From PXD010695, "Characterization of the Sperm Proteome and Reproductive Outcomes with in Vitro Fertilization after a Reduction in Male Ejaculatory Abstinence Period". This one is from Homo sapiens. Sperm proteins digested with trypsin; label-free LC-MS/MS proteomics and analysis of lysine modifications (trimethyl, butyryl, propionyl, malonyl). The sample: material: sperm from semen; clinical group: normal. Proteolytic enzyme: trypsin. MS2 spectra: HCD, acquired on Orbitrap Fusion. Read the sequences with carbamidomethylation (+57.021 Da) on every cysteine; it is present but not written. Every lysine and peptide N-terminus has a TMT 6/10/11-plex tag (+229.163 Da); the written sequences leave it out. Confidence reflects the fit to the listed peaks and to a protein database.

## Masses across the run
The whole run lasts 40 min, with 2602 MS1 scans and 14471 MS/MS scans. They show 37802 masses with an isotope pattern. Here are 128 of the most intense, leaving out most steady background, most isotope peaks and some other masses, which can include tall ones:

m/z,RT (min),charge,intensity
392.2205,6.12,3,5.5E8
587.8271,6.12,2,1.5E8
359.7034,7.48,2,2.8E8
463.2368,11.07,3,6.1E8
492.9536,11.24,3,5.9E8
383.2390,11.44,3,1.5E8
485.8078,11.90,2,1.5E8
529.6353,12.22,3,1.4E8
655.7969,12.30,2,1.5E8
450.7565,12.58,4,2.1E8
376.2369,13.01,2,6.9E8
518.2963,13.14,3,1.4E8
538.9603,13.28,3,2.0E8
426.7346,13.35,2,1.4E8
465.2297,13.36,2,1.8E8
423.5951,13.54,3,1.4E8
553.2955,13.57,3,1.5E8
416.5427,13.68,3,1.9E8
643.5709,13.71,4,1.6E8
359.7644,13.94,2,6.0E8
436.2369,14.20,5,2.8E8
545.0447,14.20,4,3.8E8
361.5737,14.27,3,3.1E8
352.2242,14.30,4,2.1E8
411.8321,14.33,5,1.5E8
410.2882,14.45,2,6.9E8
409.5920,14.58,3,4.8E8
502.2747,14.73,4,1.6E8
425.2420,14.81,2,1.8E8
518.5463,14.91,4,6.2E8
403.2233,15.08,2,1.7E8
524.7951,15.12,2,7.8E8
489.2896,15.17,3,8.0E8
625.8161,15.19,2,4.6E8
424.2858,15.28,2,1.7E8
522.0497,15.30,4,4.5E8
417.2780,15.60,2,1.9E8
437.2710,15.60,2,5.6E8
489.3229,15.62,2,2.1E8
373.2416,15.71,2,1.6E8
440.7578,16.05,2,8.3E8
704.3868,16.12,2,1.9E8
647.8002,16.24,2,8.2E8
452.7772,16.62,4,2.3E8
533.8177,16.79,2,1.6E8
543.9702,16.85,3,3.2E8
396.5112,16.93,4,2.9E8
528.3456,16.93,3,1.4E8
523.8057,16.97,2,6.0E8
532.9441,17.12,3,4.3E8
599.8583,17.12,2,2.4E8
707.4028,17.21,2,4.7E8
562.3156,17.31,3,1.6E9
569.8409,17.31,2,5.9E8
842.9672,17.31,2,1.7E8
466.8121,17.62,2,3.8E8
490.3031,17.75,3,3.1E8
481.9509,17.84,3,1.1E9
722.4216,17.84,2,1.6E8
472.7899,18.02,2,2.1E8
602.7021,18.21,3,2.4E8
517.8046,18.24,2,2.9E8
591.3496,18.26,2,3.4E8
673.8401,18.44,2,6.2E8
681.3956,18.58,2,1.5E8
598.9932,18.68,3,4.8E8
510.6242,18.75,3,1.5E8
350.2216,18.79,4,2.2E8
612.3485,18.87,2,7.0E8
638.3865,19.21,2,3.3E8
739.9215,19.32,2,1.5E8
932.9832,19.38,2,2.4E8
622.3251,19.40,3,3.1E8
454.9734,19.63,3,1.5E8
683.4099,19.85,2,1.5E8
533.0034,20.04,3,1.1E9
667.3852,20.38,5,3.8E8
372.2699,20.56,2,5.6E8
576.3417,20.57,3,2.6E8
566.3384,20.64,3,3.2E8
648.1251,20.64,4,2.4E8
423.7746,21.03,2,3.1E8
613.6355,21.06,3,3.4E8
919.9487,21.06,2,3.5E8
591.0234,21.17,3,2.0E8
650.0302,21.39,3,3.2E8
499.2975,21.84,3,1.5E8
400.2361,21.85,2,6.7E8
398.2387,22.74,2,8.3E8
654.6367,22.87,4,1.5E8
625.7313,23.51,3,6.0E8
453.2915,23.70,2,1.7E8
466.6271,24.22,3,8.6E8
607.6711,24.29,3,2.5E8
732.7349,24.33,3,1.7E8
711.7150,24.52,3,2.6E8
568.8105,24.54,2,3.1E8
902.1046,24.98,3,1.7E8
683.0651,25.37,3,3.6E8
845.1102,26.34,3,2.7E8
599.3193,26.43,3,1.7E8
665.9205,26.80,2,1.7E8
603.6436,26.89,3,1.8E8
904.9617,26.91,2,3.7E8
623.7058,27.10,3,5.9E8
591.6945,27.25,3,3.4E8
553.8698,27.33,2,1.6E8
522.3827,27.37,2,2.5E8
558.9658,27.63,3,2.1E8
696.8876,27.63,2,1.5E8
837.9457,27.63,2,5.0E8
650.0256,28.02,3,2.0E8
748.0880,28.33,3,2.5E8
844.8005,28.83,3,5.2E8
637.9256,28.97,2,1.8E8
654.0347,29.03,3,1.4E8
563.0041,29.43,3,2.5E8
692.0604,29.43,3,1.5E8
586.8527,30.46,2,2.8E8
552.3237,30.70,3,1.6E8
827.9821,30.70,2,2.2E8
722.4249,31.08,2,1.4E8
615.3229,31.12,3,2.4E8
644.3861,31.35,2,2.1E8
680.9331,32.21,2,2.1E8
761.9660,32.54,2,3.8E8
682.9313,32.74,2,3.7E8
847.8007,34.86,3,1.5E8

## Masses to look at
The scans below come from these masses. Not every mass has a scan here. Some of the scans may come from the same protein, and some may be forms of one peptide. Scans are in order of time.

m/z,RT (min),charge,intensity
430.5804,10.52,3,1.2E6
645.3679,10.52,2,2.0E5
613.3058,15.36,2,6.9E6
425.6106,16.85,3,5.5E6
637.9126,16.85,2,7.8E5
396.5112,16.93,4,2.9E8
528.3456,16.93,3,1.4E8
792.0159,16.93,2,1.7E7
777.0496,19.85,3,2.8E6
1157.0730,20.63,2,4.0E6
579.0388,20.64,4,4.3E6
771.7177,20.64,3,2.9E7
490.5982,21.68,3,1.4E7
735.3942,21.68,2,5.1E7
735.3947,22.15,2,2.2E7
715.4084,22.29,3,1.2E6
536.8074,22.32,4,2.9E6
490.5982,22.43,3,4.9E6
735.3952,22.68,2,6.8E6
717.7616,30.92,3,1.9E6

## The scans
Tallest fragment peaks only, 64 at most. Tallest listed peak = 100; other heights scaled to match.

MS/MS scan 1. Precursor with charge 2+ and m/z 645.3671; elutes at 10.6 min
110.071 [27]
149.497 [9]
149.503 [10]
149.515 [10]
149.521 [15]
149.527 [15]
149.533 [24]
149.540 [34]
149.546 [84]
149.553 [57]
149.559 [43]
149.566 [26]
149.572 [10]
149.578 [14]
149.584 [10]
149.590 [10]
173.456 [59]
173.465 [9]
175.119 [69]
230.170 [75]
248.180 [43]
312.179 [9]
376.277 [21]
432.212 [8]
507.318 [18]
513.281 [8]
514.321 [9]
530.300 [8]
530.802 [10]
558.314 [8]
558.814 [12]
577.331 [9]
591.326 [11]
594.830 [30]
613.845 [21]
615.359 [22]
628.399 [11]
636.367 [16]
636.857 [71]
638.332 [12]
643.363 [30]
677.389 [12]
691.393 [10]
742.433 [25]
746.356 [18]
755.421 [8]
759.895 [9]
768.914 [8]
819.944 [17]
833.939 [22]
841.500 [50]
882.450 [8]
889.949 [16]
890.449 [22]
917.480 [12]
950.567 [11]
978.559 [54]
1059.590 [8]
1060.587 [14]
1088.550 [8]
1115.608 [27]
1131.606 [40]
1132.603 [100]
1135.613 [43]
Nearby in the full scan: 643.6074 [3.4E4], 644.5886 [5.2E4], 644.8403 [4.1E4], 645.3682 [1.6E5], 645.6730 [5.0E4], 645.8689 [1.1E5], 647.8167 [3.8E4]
Candidate: GNLEVVHHR (confident, 98%)
From: Elongator complex protein 1 (ELP1, O95163)
Assignments: 110.07 -> H immonium | 175.12 -> y1 | 230.17 -> tag ion | 312.18 -> y2 | 432.21 -> y3-NH3 | 514.32 -> b3 | 530.30 -> y4-H2O | 558.31 -> b8²⁺ | 636.37 -> prec-H2O²⁺ | 636.86 -> prec-NH3²⁺ | 643.36 -> b4 | 742.43 -> b5 | 841.50 -> b6 | 950.57 -> a7 | 978.56 -> b7 | 1115.61 -> b8

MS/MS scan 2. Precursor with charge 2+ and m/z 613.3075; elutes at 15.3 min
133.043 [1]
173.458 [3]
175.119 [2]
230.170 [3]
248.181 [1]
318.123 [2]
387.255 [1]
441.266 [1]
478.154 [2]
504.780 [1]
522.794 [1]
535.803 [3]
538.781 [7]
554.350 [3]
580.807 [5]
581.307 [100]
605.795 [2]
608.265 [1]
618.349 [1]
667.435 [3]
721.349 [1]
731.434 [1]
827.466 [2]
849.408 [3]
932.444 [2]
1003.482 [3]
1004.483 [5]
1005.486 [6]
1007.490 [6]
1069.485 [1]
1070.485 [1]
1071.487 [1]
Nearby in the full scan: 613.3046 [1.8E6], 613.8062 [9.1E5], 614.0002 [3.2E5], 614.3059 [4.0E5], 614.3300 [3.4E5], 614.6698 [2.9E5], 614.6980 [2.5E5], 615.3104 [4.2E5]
Candidate: M(ox)QIICCR (probable, 90%)
From: Acrosomal protein SP-10 (ACRV1, P26436)
Assignments: 133.04 -> C(cam) immonium | 175.12 -> y1 | 230.17 -> tag ion | 318.12 -> y2-NH3 | 441.27 -> b2-CH4SO | 478.15 -> y3-NH3 | 554.35 -> b3-CH4SO | 581.31 -> prec-CH4SO²⁺ | 608.27 -> y4 | 618.35 -> b3 | 667.44 -> b4-CH4SO | 721.35 -> y5 | 731.43 -> b4 | 827.47 -> b5-CH4SO | 849.41 -> y6

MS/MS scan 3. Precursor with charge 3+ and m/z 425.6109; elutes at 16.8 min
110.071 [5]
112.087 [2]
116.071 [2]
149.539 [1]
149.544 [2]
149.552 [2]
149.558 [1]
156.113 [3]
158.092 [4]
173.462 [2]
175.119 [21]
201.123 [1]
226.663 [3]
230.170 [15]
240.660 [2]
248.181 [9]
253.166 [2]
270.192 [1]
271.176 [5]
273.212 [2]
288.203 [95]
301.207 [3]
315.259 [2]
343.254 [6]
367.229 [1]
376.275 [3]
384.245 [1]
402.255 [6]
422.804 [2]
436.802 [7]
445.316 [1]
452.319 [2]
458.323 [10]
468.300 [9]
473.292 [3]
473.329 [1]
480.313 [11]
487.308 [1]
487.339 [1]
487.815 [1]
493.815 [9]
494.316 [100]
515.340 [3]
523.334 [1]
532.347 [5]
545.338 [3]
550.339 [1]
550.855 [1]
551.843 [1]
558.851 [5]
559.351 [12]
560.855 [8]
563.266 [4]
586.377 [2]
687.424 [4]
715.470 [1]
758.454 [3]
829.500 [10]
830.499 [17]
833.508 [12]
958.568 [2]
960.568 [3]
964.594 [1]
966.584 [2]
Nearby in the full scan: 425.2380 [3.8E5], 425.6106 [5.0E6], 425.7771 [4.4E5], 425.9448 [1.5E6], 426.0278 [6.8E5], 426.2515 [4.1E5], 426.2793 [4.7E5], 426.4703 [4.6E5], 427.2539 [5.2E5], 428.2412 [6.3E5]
Candidate: ATIKDIR (probable, 95%)
From: 5'-AMP-activated protein kinase catalytic subunit alpha-1 (PRKAA1, Q13131) (or a close relative)
Assignments: 112.09 -> R-NH3 immonium | 158.09 -> y1-NH3 | 175.12 -> y1 | 230.17 -> tag ion | 270.19 -> y2-H2O | 271.18 -> y2-NH3 | 273.21 -> a1 | 288.20 -> y2 | 301.21 -> b1 | 384.25 -> b2-H2O | 402.26 -> b2 | 436.80 -> b4²⁺ | 473.29 -> int. KD | 487.34 -> a3 | 487.82 -> y6²⁺ | 494.32 -> b5²⁺ | 515.34 -> b3 | 550.86 -> b6²⁺ | 586.38 -> int. IKD | 687.42 -> int. TIKD

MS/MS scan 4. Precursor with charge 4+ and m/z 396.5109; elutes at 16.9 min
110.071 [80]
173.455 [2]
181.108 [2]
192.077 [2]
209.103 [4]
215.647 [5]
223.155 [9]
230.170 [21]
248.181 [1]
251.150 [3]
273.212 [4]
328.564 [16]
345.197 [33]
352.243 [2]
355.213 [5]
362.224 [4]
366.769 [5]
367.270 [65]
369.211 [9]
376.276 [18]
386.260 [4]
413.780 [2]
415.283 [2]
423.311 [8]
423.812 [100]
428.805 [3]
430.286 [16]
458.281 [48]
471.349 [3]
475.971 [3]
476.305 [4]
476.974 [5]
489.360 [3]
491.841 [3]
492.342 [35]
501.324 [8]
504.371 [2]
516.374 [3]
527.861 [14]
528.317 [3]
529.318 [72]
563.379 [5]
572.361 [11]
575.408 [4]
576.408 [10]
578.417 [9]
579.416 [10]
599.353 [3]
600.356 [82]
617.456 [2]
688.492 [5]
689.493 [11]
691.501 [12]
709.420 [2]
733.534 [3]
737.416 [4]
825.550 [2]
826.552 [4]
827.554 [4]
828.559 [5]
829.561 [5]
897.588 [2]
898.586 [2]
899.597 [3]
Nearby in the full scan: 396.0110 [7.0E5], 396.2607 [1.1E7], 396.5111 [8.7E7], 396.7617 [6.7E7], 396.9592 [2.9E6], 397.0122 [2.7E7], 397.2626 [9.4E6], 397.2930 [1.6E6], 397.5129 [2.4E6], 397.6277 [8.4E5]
Candidate: DIAAHIKK (confident, 99%)
From: Dynein light chain 1, cytoplasmic (DYNLL1, P63167)
Assignments: 110.07 -> H immonium | 181.11 -> int. AH-CO | 209.10 -> int. AH | 223.16 -> int. HI-CO | 230.17 -> tag ion | 251.15 -> int. HI | 328.56 -> y4³⁺ | 345.20 -> b1 | 352.24 -> y5³⁺ | 367.27 -> y2²⁺ | 369.21 -> b5²⁺ | 376.28 -> y1 | 423.81 -> y3²⁺ | 430.29 -> a2 | 458.28 -> b2 | 471.35 -> int. IK | 492.34 -> y4²⁺ | 501.32 -> a3 | 527.86 -> y5²⁺ | 529.32 -> b3 | 563.38 -> y6²⁺ | 572.36 -> a4 | 600.36 -> b4 | 709.42 -> a5 | 733.53 -> y2 | 737.42 -> b5

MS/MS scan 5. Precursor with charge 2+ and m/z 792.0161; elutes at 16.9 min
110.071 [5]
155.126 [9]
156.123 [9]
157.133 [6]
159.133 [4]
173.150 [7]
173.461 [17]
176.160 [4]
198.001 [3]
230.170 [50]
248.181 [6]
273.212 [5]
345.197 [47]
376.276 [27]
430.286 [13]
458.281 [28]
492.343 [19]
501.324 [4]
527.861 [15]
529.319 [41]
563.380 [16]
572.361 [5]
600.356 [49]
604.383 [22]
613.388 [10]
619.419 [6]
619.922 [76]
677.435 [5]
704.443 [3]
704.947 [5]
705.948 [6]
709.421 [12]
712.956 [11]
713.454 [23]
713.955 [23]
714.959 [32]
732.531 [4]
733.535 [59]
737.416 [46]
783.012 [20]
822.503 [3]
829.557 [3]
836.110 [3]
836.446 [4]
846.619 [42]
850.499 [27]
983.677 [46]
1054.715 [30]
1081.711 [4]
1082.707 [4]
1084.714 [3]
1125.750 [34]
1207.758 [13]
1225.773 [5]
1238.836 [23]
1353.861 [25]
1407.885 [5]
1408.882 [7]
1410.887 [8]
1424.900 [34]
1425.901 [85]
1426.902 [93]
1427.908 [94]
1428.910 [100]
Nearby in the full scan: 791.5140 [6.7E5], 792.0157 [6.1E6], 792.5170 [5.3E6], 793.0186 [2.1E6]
Same neutral mass as scan 4, in a different charge state and at about the same time. The peaks in common include scan 4's b3, b4, b5, y1, y2, y4²⁺, y5²⁺ and y6²⁺.
Candidate: DIAAHIKK (confident, 99%)
From: Dynein light chain 1, cytoplasmic (DYNLL1, P63167)
Assignments: 110.07 -> H immonium | 230.17 -> tag ion | 345.20 -> b1 | 376.28 -> y1 | 430.29 -> a2 | 458.28 -> b2 | 492.34 -> y4²⁺ | 501.32 -> a3 | 527.86 -> y5²⁺ | 529.32 -> b3 | 563.38 -> y6²⁺ | 572.36 -> a4 | 600.36 -> b4 | 604.38 -> b7²⁺ | 619.92 -> y7²⁺ | 709.42 -> a5 | 733.54 -> y2 | 737.42 -> b5 | 783.01 -> prec-H2O²⁺ | 822.50 -> a6 | 846.62 -> y3 | 850.50 -> b6 | 983.68 -> y4 | 1054.72 -> y5 | 1125.75 -> y6 | 1207.76 -> b7 | 1238.84 -> y7

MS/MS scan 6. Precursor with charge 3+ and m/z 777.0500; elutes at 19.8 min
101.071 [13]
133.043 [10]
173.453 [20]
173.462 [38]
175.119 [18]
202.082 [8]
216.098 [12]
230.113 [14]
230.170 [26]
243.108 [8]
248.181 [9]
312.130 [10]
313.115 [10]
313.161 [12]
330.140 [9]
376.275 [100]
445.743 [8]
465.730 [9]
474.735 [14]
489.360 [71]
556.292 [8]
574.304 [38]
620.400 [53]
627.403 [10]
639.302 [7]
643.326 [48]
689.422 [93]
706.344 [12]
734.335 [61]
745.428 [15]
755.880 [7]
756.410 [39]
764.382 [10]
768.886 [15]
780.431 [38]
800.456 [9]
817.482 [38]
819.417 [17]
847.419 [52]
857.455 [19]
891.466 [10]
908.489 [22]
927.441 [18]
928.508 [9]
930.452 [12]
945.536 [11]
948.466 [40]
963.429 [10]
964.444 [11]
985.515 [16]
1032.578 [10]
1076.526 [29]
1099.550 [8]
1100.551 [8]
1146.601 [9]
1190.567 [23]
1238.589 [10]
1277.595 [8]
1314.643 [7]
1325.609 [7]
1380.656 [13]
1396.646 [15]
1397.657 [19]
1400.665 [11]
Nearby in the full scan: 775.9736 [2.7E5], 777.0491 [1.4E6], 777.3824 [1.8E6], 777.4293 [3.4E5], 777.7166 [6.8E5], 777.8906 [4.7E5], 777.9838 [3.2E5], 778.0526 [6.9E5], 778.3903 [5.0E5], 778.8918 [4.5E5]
Candidate: GEGTCITQNSQQCM(ox)LK (confident, 99%)
From: Acrosomal protein SP-10 (ACRV1, P26436)
Assignments: 101.07 -> Q immonium | 133.04 -> C(cam) immonium | 230.17 -> tag ion | 312.13 -> int. QNS-H2O | 330.14 -> int. QNS | 376.28 -> y1 | 489.36 -> y2 | 556.29 -> b4-H2O | 574.30 -> b4 | 706.34 -> a5 | 734.34 -> b5 | 847.42 -> b6 | 930.45 -> b7-H2O | 948.47 -> b7 | 1076.53 -> b8 | 1190.57 -> b9 | 1277.60 -> b10

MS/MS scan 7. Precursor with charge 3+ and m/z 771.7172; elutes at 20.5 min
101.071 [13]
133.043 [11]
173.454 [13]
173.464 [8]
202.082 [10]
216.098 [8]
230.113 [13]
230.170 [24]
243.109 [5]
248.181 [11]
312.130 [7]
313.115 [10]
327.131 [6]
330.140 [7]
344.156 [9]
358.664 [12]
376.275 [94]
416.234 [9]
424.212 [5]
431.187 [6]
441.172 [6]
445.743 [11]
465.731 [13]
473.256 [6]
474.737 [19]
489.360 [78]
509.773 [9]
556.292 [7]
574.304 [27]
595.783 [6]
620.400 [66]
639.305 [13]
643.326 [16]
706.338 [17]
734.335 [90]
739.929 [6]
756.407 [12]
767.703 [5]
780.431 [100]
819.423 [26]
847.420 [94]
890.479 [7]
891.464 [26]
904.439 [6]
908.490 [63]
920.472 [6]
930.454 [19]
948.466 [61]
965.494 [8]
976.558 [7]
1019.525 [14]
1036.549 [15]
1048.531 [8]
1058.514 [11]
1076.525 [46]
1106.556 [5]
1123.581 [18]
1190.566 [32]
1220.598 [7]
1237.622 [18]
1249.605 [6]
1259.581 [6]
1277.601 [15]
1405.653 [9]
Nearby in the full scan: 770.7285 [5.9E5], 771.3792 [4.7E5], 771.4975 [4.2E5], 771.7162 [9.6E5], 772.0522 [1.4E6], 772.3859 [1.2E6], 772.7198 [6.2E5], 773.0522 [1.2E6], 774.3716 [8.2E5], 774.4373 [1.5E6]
Relative to scan 6, the neutral mass is about 16.00 Da lighter. The peaks in common include scan 6's b5, b6, b7, b8, b9, b10, y1 and y2.
Candidate: GEGTCITQNSQQCMLK (confident, 99%)
From: Acrosomal protein SP-10 (ACRV1, P26436)
Assignments: 101.07 -> Q immonium | 133.04 -> C(cam) immonium | 202.08 -> int. NS | 216.10 -> int. SQ | 230.11 -> int. TQ | 230.17 -> tag ion | 243.11 -> int. QN | 312.13 -> int. QNS-H2O | 330.14 -> int. QNS | 344.16 -> int. TQN | 376.28 -> y1 | 416.23 -> b2 | 431.19 -> int. TQNS | 473.26 -> b3 | 489.36 -> y2 | 556.29 -> b4-H2O | 574.30 -> b4 | 620.40 -> y3 | 706.34 -> a5 | 734.34 -> b5 | 780.43 -> y4 | 819.42 -> a6 | 847.42 -> b6 | 891.46 -> y5-NH3 | 908.49 -> y5 | 920.47 -> a7 | 930.45 -> b7-H2O | 948.47 -> b7 | 1019.53 -> y6-NH3 | 1036.55 -> y6 | 1048.53 -> a8 | 1058.51 -> b8-H2O | 1076.53 -> b8 | 1106.56 -> y7-NH3 | 1123.58 -> y7 | 1190.57 -> b9 | 1220.60 -> y8-NH3 | 1237.62 -> y8 | 1249.61 -> a10 | 1259.58 -> b10-H2O | 1277.60 -> b10 | 1405.65 -> b11

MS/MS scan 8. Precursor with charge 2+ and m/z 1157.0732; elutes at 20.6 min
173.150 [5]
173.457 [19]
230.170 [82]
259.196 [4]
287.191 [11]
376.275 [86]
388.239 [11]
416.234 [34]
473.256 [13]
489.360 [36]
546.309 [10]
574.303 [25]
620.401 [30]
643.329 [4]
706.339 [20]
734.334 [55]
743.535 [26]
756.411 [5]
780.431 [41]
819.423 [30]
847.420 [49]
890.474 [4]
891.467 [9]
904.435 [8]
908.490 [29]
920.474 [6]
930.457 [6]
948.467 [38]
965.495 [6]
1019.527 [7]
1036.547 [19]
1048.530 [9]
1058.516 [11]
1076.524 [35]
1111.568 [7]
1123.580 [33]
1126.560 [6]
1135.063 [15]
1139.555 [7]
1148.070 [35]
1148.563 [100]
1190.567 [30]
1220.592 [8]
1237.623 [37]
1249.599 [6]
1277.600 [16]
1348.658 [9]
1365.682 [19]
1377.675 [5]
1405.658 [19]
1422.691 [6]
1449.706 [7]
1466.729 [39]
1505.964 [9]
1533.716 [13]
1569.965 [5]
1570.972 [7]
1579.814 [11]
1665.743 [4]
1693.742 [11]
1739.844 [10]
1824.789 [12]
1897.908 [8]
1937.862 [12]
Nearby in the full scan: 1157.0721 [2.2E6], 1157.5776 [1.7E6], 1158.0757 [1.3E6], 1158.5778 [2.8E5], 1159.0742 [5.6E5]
Same neutral mass as scan 7, at another charge and at about the same time. The peaks in common include scan 7's y1, y2, y3, y4, y5, y6, y7 and y8.
Candidate: GEGTCITQNSQQCMLK (confident, 99%)
From: Acrosomal protein SP-10 (ACRV1, P26436)
Assignments: 230.17 -> tag ion | 259.20 -> a1 | 287.19 -> b1 | 376.28 -> y1 | 388.24 -> a2 | 416.23 -> b2 | 473.26 -> b3 | 489.36 -> y2 | 546.31 -> a4 | 574.30 -> b4 | 620.40 -> y3 | 706.34 -> a5 | 734.33 -> b5 | 780.43 -> y4 | 819.42 -> a6 | 847.42 -> b6 | 891.47 -> y5-NH3 | 908.49 -> y5 | 920.47 -> a7 | 930.46 -> b7-H2O | 948.47 -> b7 | 1019.53 -> y6-NH3 | 1036.55 -> y6 | 1048.53 -> a8 | 1058.52 -> b8-H2O | 1076.52 -> b8 | 1123.58 -> y7 | 1148.07 -> prec-H2O²⁺ | 1148.56 -> prec-NH3²⁺ | 1190.57 -> b9 | 1220.59 -> y8-NH3 | 1237.62 -> y8 | 1249.60 -> a10 | 1277.60 -> b10 | 1348.66 -> y9-NH3 | 1365.68 -> y9 | 1405.66 -> b11 | 1449.71 -> y10-NH3 | 1466.73 -> y10 | 1533.72 -> b12 | 1579.81 -> y11 | 1665.74 -> a13 | 1693.74 -> b13 | 1739.84 -> y12 | 1824.79 -> b14 | 1897.91 -> y14 | 1937.86 -> b15

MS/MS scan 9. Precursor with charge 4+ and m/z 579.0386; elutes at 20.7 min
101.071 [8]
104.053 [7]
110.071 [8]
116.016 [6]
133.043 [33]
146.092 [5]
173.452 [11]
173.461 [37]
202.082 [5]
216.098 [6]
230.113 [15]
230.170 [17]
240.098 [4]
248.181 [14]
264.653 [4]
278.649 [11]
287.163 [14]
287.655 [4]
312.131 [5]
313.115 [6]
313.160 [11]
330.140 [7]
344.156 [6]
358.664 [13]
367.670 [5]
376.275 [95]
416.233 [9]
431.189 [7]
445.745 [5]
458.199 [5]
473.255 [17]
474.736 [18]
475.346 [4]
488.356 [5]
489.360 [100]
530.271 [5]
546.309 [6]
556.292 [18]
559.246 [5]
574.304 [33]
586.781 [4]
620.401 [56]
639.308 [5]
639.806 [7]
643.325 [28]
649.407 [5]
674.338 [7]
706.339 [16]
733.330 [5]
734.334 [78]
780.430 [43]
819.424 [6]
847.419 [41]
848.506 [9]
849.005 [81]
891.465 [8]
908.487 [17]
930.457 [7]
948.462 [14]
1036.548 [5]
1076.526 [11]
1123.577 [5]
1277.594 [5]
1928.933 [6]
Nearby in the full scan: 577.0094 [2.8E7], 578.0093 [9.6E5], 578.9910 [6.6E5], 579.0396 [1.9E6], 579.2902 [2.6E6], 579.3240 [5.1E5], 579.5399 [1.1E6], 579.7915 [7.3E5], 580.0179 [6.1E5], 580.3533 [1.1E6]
Same neutral mass as scan 7, at another charge and at about the same time. Shared peaks include scan 7's b10, y1, y2, y3, y4, y5, y6 and y7.
Candidate: GEGTCITQNSQQCMLK (confident, 99%)
From: Acrosomal protein SP-10 (ACRV1, P26436)
Assignments: 101.07 -> Q immonium | 104.05 -> M immonium | 133.04 -> C(cam) immonium | 202.08 -> int. NS | 216.10 -> int. SQ | 230.11 -> int. TQ | 230.17 -> tag ion | 312.13 -> int. QNS-H2O | 330.14 -> int. QNS | 344.16 -> int. TQN | 376.28 -> y1 | 416.23 -> b2 | 431.19 -> int. TQNS | 458.20 -> int. QNSQ | 473.26 -> b3 | 489.36 -> y2 | 546.31 -> a4 | 556.29 -> b4-H2O | 574.30 -> b4 | 620.40 -> y3 | 674.34 -> y9-H2O²⁺ | 706.34 -> a5 | 734.33 -> b5 | 780.43 -> y4 | 819.42 -> a6 | 847.42 -> b6 | 891.47 -> y5-NH3 | 908.49 -> y5 | 930.46 -> b7-H2O | 948.46 -> b7 | 1036.55 -> y6 | 1076.53 -> b8 | 1123.58 -> y7 | 1277.59 -> b10

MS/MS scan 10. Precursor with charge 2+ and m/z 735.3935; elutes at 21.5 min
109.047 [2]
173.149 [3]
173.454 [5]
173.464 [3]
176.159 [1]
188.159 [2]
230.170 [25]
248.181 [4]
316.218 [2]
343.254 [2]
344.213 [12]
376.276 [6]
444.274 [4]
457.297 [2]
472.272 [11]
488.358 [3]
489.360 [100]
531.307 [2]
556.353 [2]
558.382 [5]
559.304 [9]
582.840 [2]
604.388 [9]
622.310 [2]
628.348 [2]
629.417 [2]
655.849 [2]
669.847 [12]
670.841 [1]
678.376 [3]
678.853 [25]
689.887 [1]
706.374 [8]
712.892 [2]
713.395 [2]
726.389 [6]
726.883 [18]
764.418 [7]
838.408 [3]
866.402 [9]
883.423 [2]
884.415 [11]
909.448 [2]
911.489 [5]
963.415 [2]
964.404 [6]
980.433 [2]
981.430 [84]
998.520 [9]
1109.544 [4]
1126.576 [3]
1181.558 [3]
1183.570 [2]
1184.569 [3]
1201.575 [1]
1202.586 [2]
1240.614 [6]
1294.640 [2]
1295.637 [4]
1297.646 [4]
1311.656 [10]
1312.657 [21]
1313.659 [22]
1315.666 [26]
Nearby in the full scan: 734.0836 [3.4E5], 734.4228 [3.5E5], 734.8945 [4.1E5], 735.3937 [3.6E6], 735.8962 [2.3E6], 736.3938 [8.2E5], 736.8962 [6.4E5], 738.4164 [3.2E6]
Candidate: NQSFCN(deam)KI (confident, 99%)
From: Acrosomal protein SP-10 (ACRV1, P26436)
Assignments: 230.17 -> tag ion | 316.22 -> a1 | 344.21 -> b1 | 444.27 -> a2 | 472.27 -> b2 | 489.36 -> y2 | 531.31 -> a3 | 559.30 -> b3 | 604.39 -> y3 | 669.85 -> b7²⁺ | 678.38 -> a4 | 706.37 -> b4 | 726.39 -> prec-H2O²⁺ | 726.88 -> prec-NH3²⁺ | 764.42 -> y4 | 838.41 -> a5 | 866.40 -> b5 | 911.49 -> y5 | 963.42 -> b6-H2O | 964.40 -> b6-NH3 | 981.43 -> b6 | 998.52 -> y6 | 1109.54 -> y7-NH3 | 1126.58 -> y7

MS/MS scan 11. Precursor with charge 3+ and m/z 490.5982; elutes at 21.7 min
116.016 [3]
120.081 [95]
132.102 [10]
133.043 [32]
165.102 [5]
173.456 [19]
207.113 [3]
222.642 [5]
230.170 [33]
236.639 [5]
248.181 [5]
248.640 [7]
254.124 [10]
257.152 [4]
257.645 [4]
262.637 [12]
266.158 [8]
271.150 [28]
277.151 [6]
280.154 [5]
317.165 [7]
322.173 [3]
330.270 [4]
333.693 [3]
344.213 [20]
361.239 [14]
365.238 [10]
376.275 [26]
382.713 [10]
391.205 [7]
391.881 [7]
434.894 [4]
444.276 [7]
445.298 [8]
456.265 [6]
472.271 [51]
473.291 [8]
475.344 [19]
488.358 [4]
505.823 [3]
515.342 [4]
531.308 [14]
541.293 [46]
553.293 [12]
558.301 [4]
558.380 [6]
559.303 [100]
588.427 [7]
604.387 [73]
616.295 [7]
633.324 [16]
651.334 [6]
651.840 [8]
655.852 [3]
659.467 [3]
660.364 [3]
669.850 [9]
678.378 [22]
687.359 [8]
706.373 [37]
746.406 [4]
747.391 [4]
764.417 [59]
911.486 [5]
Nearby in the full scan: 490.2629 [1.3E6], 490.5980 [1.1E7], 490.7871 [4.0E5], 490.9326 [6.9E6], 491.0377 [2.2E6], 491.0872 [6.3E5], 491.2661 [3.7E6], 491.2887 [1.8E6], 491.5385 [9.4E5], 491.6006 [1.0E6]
Same neutral mass as scan 10, in a different charge state and at about the same time. Shared peaks include scan 10's b1, b2, b3, b4, b7²⁺, y3, y4 and y5.
Candidate: NQSFCN(deam)KI (confident, 99%)
From: Acrosomal protein SP-10 (ACRV1, P26436)
Assignments: 120.08 -> F immonium | 132.10 -> y1 | 133.04 -> C(cam) immonium | 230.17 -> tag ion | 344.21 -> b1 | 382.71 -> y4²⁺ | 444.28 -> a2 | 445.30 -> int. N(deam)K-CO | 472.27 -> b2 | 473.29 -> int. N(deam)K | 531.31 -> a3 | 541.29 -> b3-H2O | 559.30 -> b3 | 604.39 -> y3 | 633.32 -> int. CN(deam)K | 669.85 -> b7²⁺ | 678.38 -> a4 | 706.37 -> b4 | 746.41 -> y4-H2O | 747.39 -> y4-NH3 | 764.42 -> y4 | 911.49 -> y5

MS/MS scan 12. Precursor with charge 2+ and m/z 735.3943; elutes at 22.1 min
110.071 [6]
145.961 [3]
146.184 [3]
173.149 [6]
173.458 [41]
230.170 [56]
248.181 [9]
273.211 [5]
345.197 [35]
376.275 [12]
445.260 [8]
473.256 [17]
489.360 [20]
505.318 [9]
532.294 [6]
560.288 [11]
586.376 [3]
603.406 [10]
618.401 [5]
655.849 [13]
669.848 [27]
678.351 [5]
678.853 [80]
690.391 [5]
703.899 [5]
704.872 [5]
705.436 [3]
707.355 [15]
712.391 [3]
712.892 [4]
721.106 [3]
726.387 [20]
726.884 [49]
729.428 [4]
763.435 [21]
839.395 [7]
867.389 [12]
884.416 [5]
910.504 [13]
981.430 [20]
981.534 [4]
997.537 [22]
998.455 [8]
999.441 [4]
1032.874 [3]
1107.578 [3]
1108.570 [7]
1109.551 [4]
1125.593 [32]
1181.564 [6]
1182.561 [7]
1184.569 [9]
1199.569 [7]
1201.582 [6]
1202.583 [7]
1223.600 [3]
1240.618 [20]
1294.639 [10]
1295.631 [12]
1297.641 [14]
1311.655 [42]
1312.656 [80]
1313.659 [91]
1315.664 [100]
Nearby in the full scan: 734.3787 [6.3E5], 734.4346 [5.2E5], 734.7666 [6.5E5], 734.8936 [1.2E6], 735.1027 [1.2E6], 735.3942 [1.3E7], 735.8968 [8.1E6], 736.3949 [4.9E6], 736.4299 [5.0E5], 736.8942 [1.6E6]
Same precursor as scan 10. A modification may sit on another residue here, which would move the fragments between the two sites. The peaks in common include scan 10's b6, b7²⁺ and y2.
Candidate: N(deam)QSFCNKI (confident, 99%)
From: Acrosomal protein SP-10 (ACRV1, P26436)
Assignments: 230.17 -> tag ion | 345.20 -> b1 | 445.26 -> a2 | 473.26 -> b2 | 489.36 -> y2 | 532.29 -> a3 | 560.29 -> b3 | 586.38 -> y3-NH3 | 603.41 -> y3 | 669.85 -> b7²⁺ | 707.36 -> b4 | 726.39 -> prec-H2O²⁺ | 726.88 -> prec-NH3²⁺ | 763.44 -> y4 | 839.40 -> a5 | 867.39 -> b5 | 910.50 -> y5 | 981.43 -> b6 | 997.54 -> y6 | 1107.58 -> y7-H2O | 1108.57 -> y7-NH3 | 1125.59 -> y7

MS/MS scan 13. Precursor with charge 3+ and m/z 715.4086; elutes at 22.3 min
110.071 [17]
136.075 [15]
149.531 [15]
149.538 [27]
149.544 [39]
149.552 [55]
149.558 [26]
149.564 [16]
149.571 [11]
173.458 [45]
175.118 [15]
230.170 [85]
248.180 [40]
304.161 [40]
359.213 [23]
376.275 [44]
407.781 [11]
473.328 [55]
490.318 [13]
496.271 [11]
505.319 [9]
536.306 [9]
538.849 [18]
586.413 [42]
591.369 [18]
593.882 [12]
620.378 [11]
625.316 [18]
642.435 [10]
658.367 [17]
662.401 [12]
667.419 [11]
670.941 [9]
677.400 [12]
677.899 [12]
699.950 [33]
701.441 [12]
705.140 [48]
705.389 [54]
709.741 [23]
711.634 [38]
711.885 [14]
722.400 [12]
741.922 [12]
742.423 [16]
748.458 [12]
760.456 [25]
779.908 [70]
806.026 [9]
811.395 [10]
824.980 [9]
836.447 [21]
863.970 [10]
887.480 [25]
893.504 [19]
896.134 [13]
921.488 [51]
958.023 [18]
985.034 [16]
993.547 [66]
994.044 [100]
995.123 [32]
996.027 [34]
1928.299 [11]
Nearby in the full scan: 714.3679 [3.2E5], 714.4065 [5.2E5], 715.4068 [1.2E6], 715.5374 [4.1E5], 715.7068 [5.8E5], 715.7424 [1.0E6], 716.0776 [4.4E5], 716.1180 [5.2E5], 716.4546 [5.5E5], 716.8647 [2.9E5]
Candidate: EHEWFKQDLPK (confident, 99%)
From: 5'-AMP-activated protein kinase catalytic subunit alpha-1 (PRKAA1, Q13131)
Assignments: 110.07 -> H immonium | 230.17 -> tag ion | 359.21 -> b1 | 376.28 -> y1 | 473.33 -> y2 | 496.27 -> b2 | 586.41 -> y3 | 593.88 -> y6²⁺ | 625.32 -> b3 | 658.37 -> b6²⁺ | 667.42 -> y7²⁺ | 701.44 -> y4 | 709.74 -> prec-NH3³⁺ | 722.40 -> b7²⁺ | 760.46 -> y8²⁺ | 779.91 -> b8²⁺ | 811.40 -> b4 | 824.98 -> y9²⁺ | 836.45 -> b9²⁺ | 893.50 -> y10²⁺

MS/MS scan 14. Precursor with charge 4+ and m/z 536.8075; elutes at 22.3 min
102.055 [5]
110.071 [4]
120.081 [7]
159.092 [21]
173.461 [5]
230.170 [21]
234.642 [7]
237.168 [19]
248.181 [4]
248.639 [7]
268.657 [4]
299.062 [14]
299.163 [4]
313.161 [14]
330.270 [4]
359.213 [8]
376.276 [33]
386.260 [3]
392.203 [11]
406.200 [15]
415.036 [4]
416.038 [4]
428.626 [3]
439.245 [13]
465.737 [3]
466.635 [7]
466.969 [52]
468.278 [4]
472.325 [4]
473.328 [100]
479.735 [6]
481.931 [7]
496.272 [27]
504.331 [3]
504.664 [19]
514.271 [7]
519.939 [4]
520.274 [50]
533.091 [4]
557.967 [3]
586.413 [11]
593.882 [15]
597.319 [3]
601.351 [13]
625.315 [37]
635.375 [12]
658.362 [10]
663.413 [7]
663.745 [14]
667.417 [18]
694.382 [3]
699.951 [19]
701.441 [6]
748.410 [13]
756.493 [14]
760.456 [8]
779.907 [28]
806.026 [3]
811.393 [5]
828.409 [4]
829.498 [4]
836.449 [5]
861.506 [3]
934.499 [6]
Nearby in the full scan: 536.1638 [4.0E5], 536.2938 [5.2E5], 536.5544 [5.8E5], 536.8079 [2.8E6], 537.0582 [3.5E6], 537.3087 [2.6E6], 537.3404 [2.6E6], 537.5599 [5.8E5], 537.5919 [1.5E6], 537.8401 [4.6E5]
The same neutral mass as scan 13, in a different charge state and at about the same time. The peaks in common include that scan's b9²⁺, y1, y2, y3, y4, y6²⁺, y7²⁺ and y8²⁺.
Candidate: EHEWFKQDLPK (confident, 99%)
From: 5'-AMP-activated protein kinase catalytic subunit alpha-1 (PRKAA1, Q13131)
Assignments: 102.06 -> E immonium | 110.07 -> H immonium | 120.08 -> F immonium | 159.09 -> W immonium | 230.17 -> tag ion | 237.17 -> y2²⁺ | 248.64 -> b2²⁺ | 313.16 -> b3²⁺ | 359.21 -> b1 | 376.28 -> y1 | 406.20 -> b4²⁺ | 439.25 -> b6³⁺ | 468.28 -> a2 | 473.33 -> y2 | 479.74 -> b5²⁺ | 481.93 -> b7³⁺ | 496.27 -> b2 | 520.27 -> b8³⁺ | 557.97 -> b9³⁺ | 586.41 -> y3 | 593.88 -> y6²⁺ | 597.32 -> a3 | 601.35 -> int. KQD | 625.32 -> b3 | 658.36 -> b6²⁺ | 667.42 -> y7²⁺ | 701.44 -> y4 | 760.46 -> y8²⁺ | 779.91 -> b8²⁺ | 811.39 -> b4 | 829.50 -> y5 | 836.45 -> b9²⁺

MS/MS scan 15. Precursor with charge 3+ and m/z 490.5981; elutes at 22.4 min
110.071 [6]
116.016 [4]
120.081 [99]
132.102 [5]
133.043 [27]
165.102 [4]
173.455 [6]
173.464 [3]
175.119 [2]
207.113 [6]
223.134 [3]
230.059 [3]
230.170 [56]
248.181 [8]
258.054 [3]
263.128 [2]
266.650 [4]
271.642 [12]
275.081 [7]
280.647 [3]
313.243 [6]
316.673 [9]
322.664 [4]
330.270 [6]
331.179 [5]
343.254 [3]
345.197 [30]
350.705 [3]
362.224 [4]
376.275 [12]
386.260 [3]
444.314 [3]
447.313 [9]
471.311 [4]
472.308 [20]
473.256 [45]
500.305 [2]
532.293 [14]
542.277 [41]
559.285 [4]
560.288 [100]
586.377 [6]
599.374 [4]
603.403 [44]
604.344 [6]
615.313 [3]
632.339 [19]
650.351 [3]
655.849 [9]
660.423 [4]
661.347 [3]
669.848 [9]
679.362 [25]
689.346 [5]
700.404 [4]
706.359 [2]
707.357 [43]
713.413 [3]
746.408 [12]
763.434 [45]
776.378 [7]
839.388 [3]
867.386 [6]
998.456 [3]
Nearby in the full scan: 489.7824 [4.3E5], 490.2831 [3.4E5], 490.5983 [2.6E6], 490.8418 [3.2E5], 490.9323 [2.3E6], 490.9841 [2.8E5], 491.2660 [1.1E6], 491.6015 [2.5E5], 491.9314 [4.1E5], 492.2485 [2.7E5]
The same neutral mass as scan 12, in a different charge state and at about the same time. Shared peaks include scan 12's b1, b2, b3, b4, b5, b7²⁺, y3 and y4.
Candidate: N(deam)QSFCNKI (confident, 99%)
From: Acrosomal protein SP-10 (ACRV1, P26436)
Assignments: 120.08 -> F immonium | 132.10 -> y1 | 133.04 -> C(cam) immonium | 230.17 -> tag ion | 275.08 -> int. CN | 345.20 -> b1 | 444.31 -> int. NK-CO | 472.31 -> int. NK | 473.26 -> b2 | 532.29 -> a3 | 542.28 -> b3-H2O | 560.29 -> b3 | 586.38 -> y3-NH3 | 603.40 -> y3 | 632.34 -> int. CNK | 669.85 -> b7²⁺ | 679.36 -> a4 | 689.35 -> b4-H2O | 707.36 -> b4 | 746.41 -> y4-NH3 | 763.43 -> y4 | 839.39 -> a5 | 867.39 -> b5

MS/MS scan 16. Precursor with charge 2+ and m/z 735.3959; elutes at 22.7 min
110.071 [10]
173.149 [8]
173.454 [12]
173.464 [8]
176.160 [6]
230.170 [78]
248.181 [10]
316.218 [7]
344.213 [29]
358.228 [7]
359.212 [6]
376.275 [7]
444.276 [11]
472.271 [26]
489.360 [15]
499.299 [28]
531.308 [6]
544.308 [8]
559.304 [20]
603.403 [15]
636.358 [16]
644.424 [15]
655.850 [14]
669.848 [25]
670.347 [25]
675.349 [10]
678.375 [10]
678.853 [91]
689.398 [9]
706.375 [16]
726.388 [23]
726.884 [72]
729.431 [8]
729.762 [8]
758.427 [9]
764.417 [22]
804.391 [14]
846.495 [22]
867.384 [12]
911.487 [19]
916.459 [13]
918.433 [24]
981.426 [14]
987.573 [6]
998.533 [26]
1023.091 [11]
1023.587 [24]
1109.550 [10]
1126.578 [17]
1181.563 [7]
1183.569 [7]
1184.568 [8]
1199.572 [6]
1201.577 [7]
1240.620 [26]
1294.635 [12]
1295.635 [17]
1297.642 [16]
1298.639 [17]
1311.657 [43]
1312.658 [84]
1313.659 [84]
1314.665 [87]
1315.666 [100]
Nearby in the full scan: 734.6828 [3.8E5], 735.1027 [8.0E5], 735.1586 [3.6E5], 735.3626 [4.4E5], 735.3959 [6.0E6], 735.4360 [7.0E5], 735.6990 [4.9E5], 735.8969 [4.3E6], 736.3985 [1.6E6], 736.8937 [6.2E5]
The same precursor as scan 12. A modification may sit on another residue here, which would move the fragments between the two sites. Shared peaks include that scan's b6, b7²⁺ and y2.
Candidate: NQSFCN(deam)KI (confident, 98%)
From: Acrosomal protein SP-10 (ACRV1, P26436)
Assignments: 230.17 -> tag ion | 316.22 -> a1 | 344.21 -> b1 | 444.28 -> a2 | 472.27 -> b2 | 489.36 -> y2 | 531.31 -> a3 | 559.30 -> b3 | 669.85 -> b7²⁺ | 670.35 -> b7²⁺+i | 678.38 -> a4 | 706.38 -> b4 | 726.39 -> prec-H2O²⁺ | 726.88 -> prec-NH3²⁺ | 764.42 -> y4 | 911.49 -> y5 | 981.43 -> b6 | 1109.55 -> y7-NH3 | 1126.58 -> y7

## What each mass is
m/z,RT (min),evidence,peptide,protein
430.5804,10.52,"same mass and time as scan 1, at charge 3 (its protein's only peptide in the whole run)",GNLEVVHHR,ELP1 (rests on one peptide)
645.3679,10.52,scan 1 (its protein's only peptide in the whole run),GNLEVVHHR,ELP1 (rests on one peptide)
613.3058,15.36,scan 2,M(ox)QIICCR,ACRV1
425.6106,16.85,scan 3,ATIKDIR,PRKAA1 (or a close relative)
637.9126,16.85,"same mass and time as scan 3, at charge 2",ATIKDIR,PRKAA1 (or a close relative)
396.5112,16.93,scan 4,DIAAHIKK,DYNLL1
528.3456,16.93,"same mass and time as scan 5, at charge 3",DIAAHIKK,DYNLL1
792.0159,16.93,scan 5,DIAAHIKK,DYNLL1
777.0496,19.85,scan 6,GEGTCITQNSQQCM(ox)LK,ACRV1
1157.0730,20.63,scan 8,GEGTCITQNSQQCMLK,ACRV1
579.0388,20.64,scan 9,GEGTCITQNSQQCMLK,ACRV1
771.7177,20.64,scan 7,GEGTCITQNSQQCMLK,ACRV1
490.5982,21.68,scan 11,NQSFCN(deam)KI,ACRV1
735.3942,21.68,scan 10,NQSFCN(deam)KI,ACRV1
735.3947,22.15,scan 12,N(deam)QSFCNKI,ACRV1
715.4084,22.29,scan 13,EHEWFKQDLPK,PRKAA1
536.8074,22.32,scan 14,EHEWFKQDLPK,PRKAA1
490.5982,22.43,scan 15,N(deam)QSFCNKI,ACRV1
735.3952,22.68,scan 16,NQSFCN(deam)KI,ACRV1
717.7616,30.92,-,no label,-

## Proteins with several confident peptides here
- Scans 2, 6, 7, 8, 9, 10, 11, 12, 15 and 16: 3 peptides of Acrosomal protein SP-10 (ACRV1, P26436). These scans cover residues 205-220 and 251-265 of its 265 residues.
- Scans 3, 13 and 14: 2 peptides of 5'-AMP-activated protein kinase catalytic subunit alpha-1 (PRKAA1, Q13131). These scans cover residues 268-285 of its 559 residues. 1 of the peptides could also come from a close relative.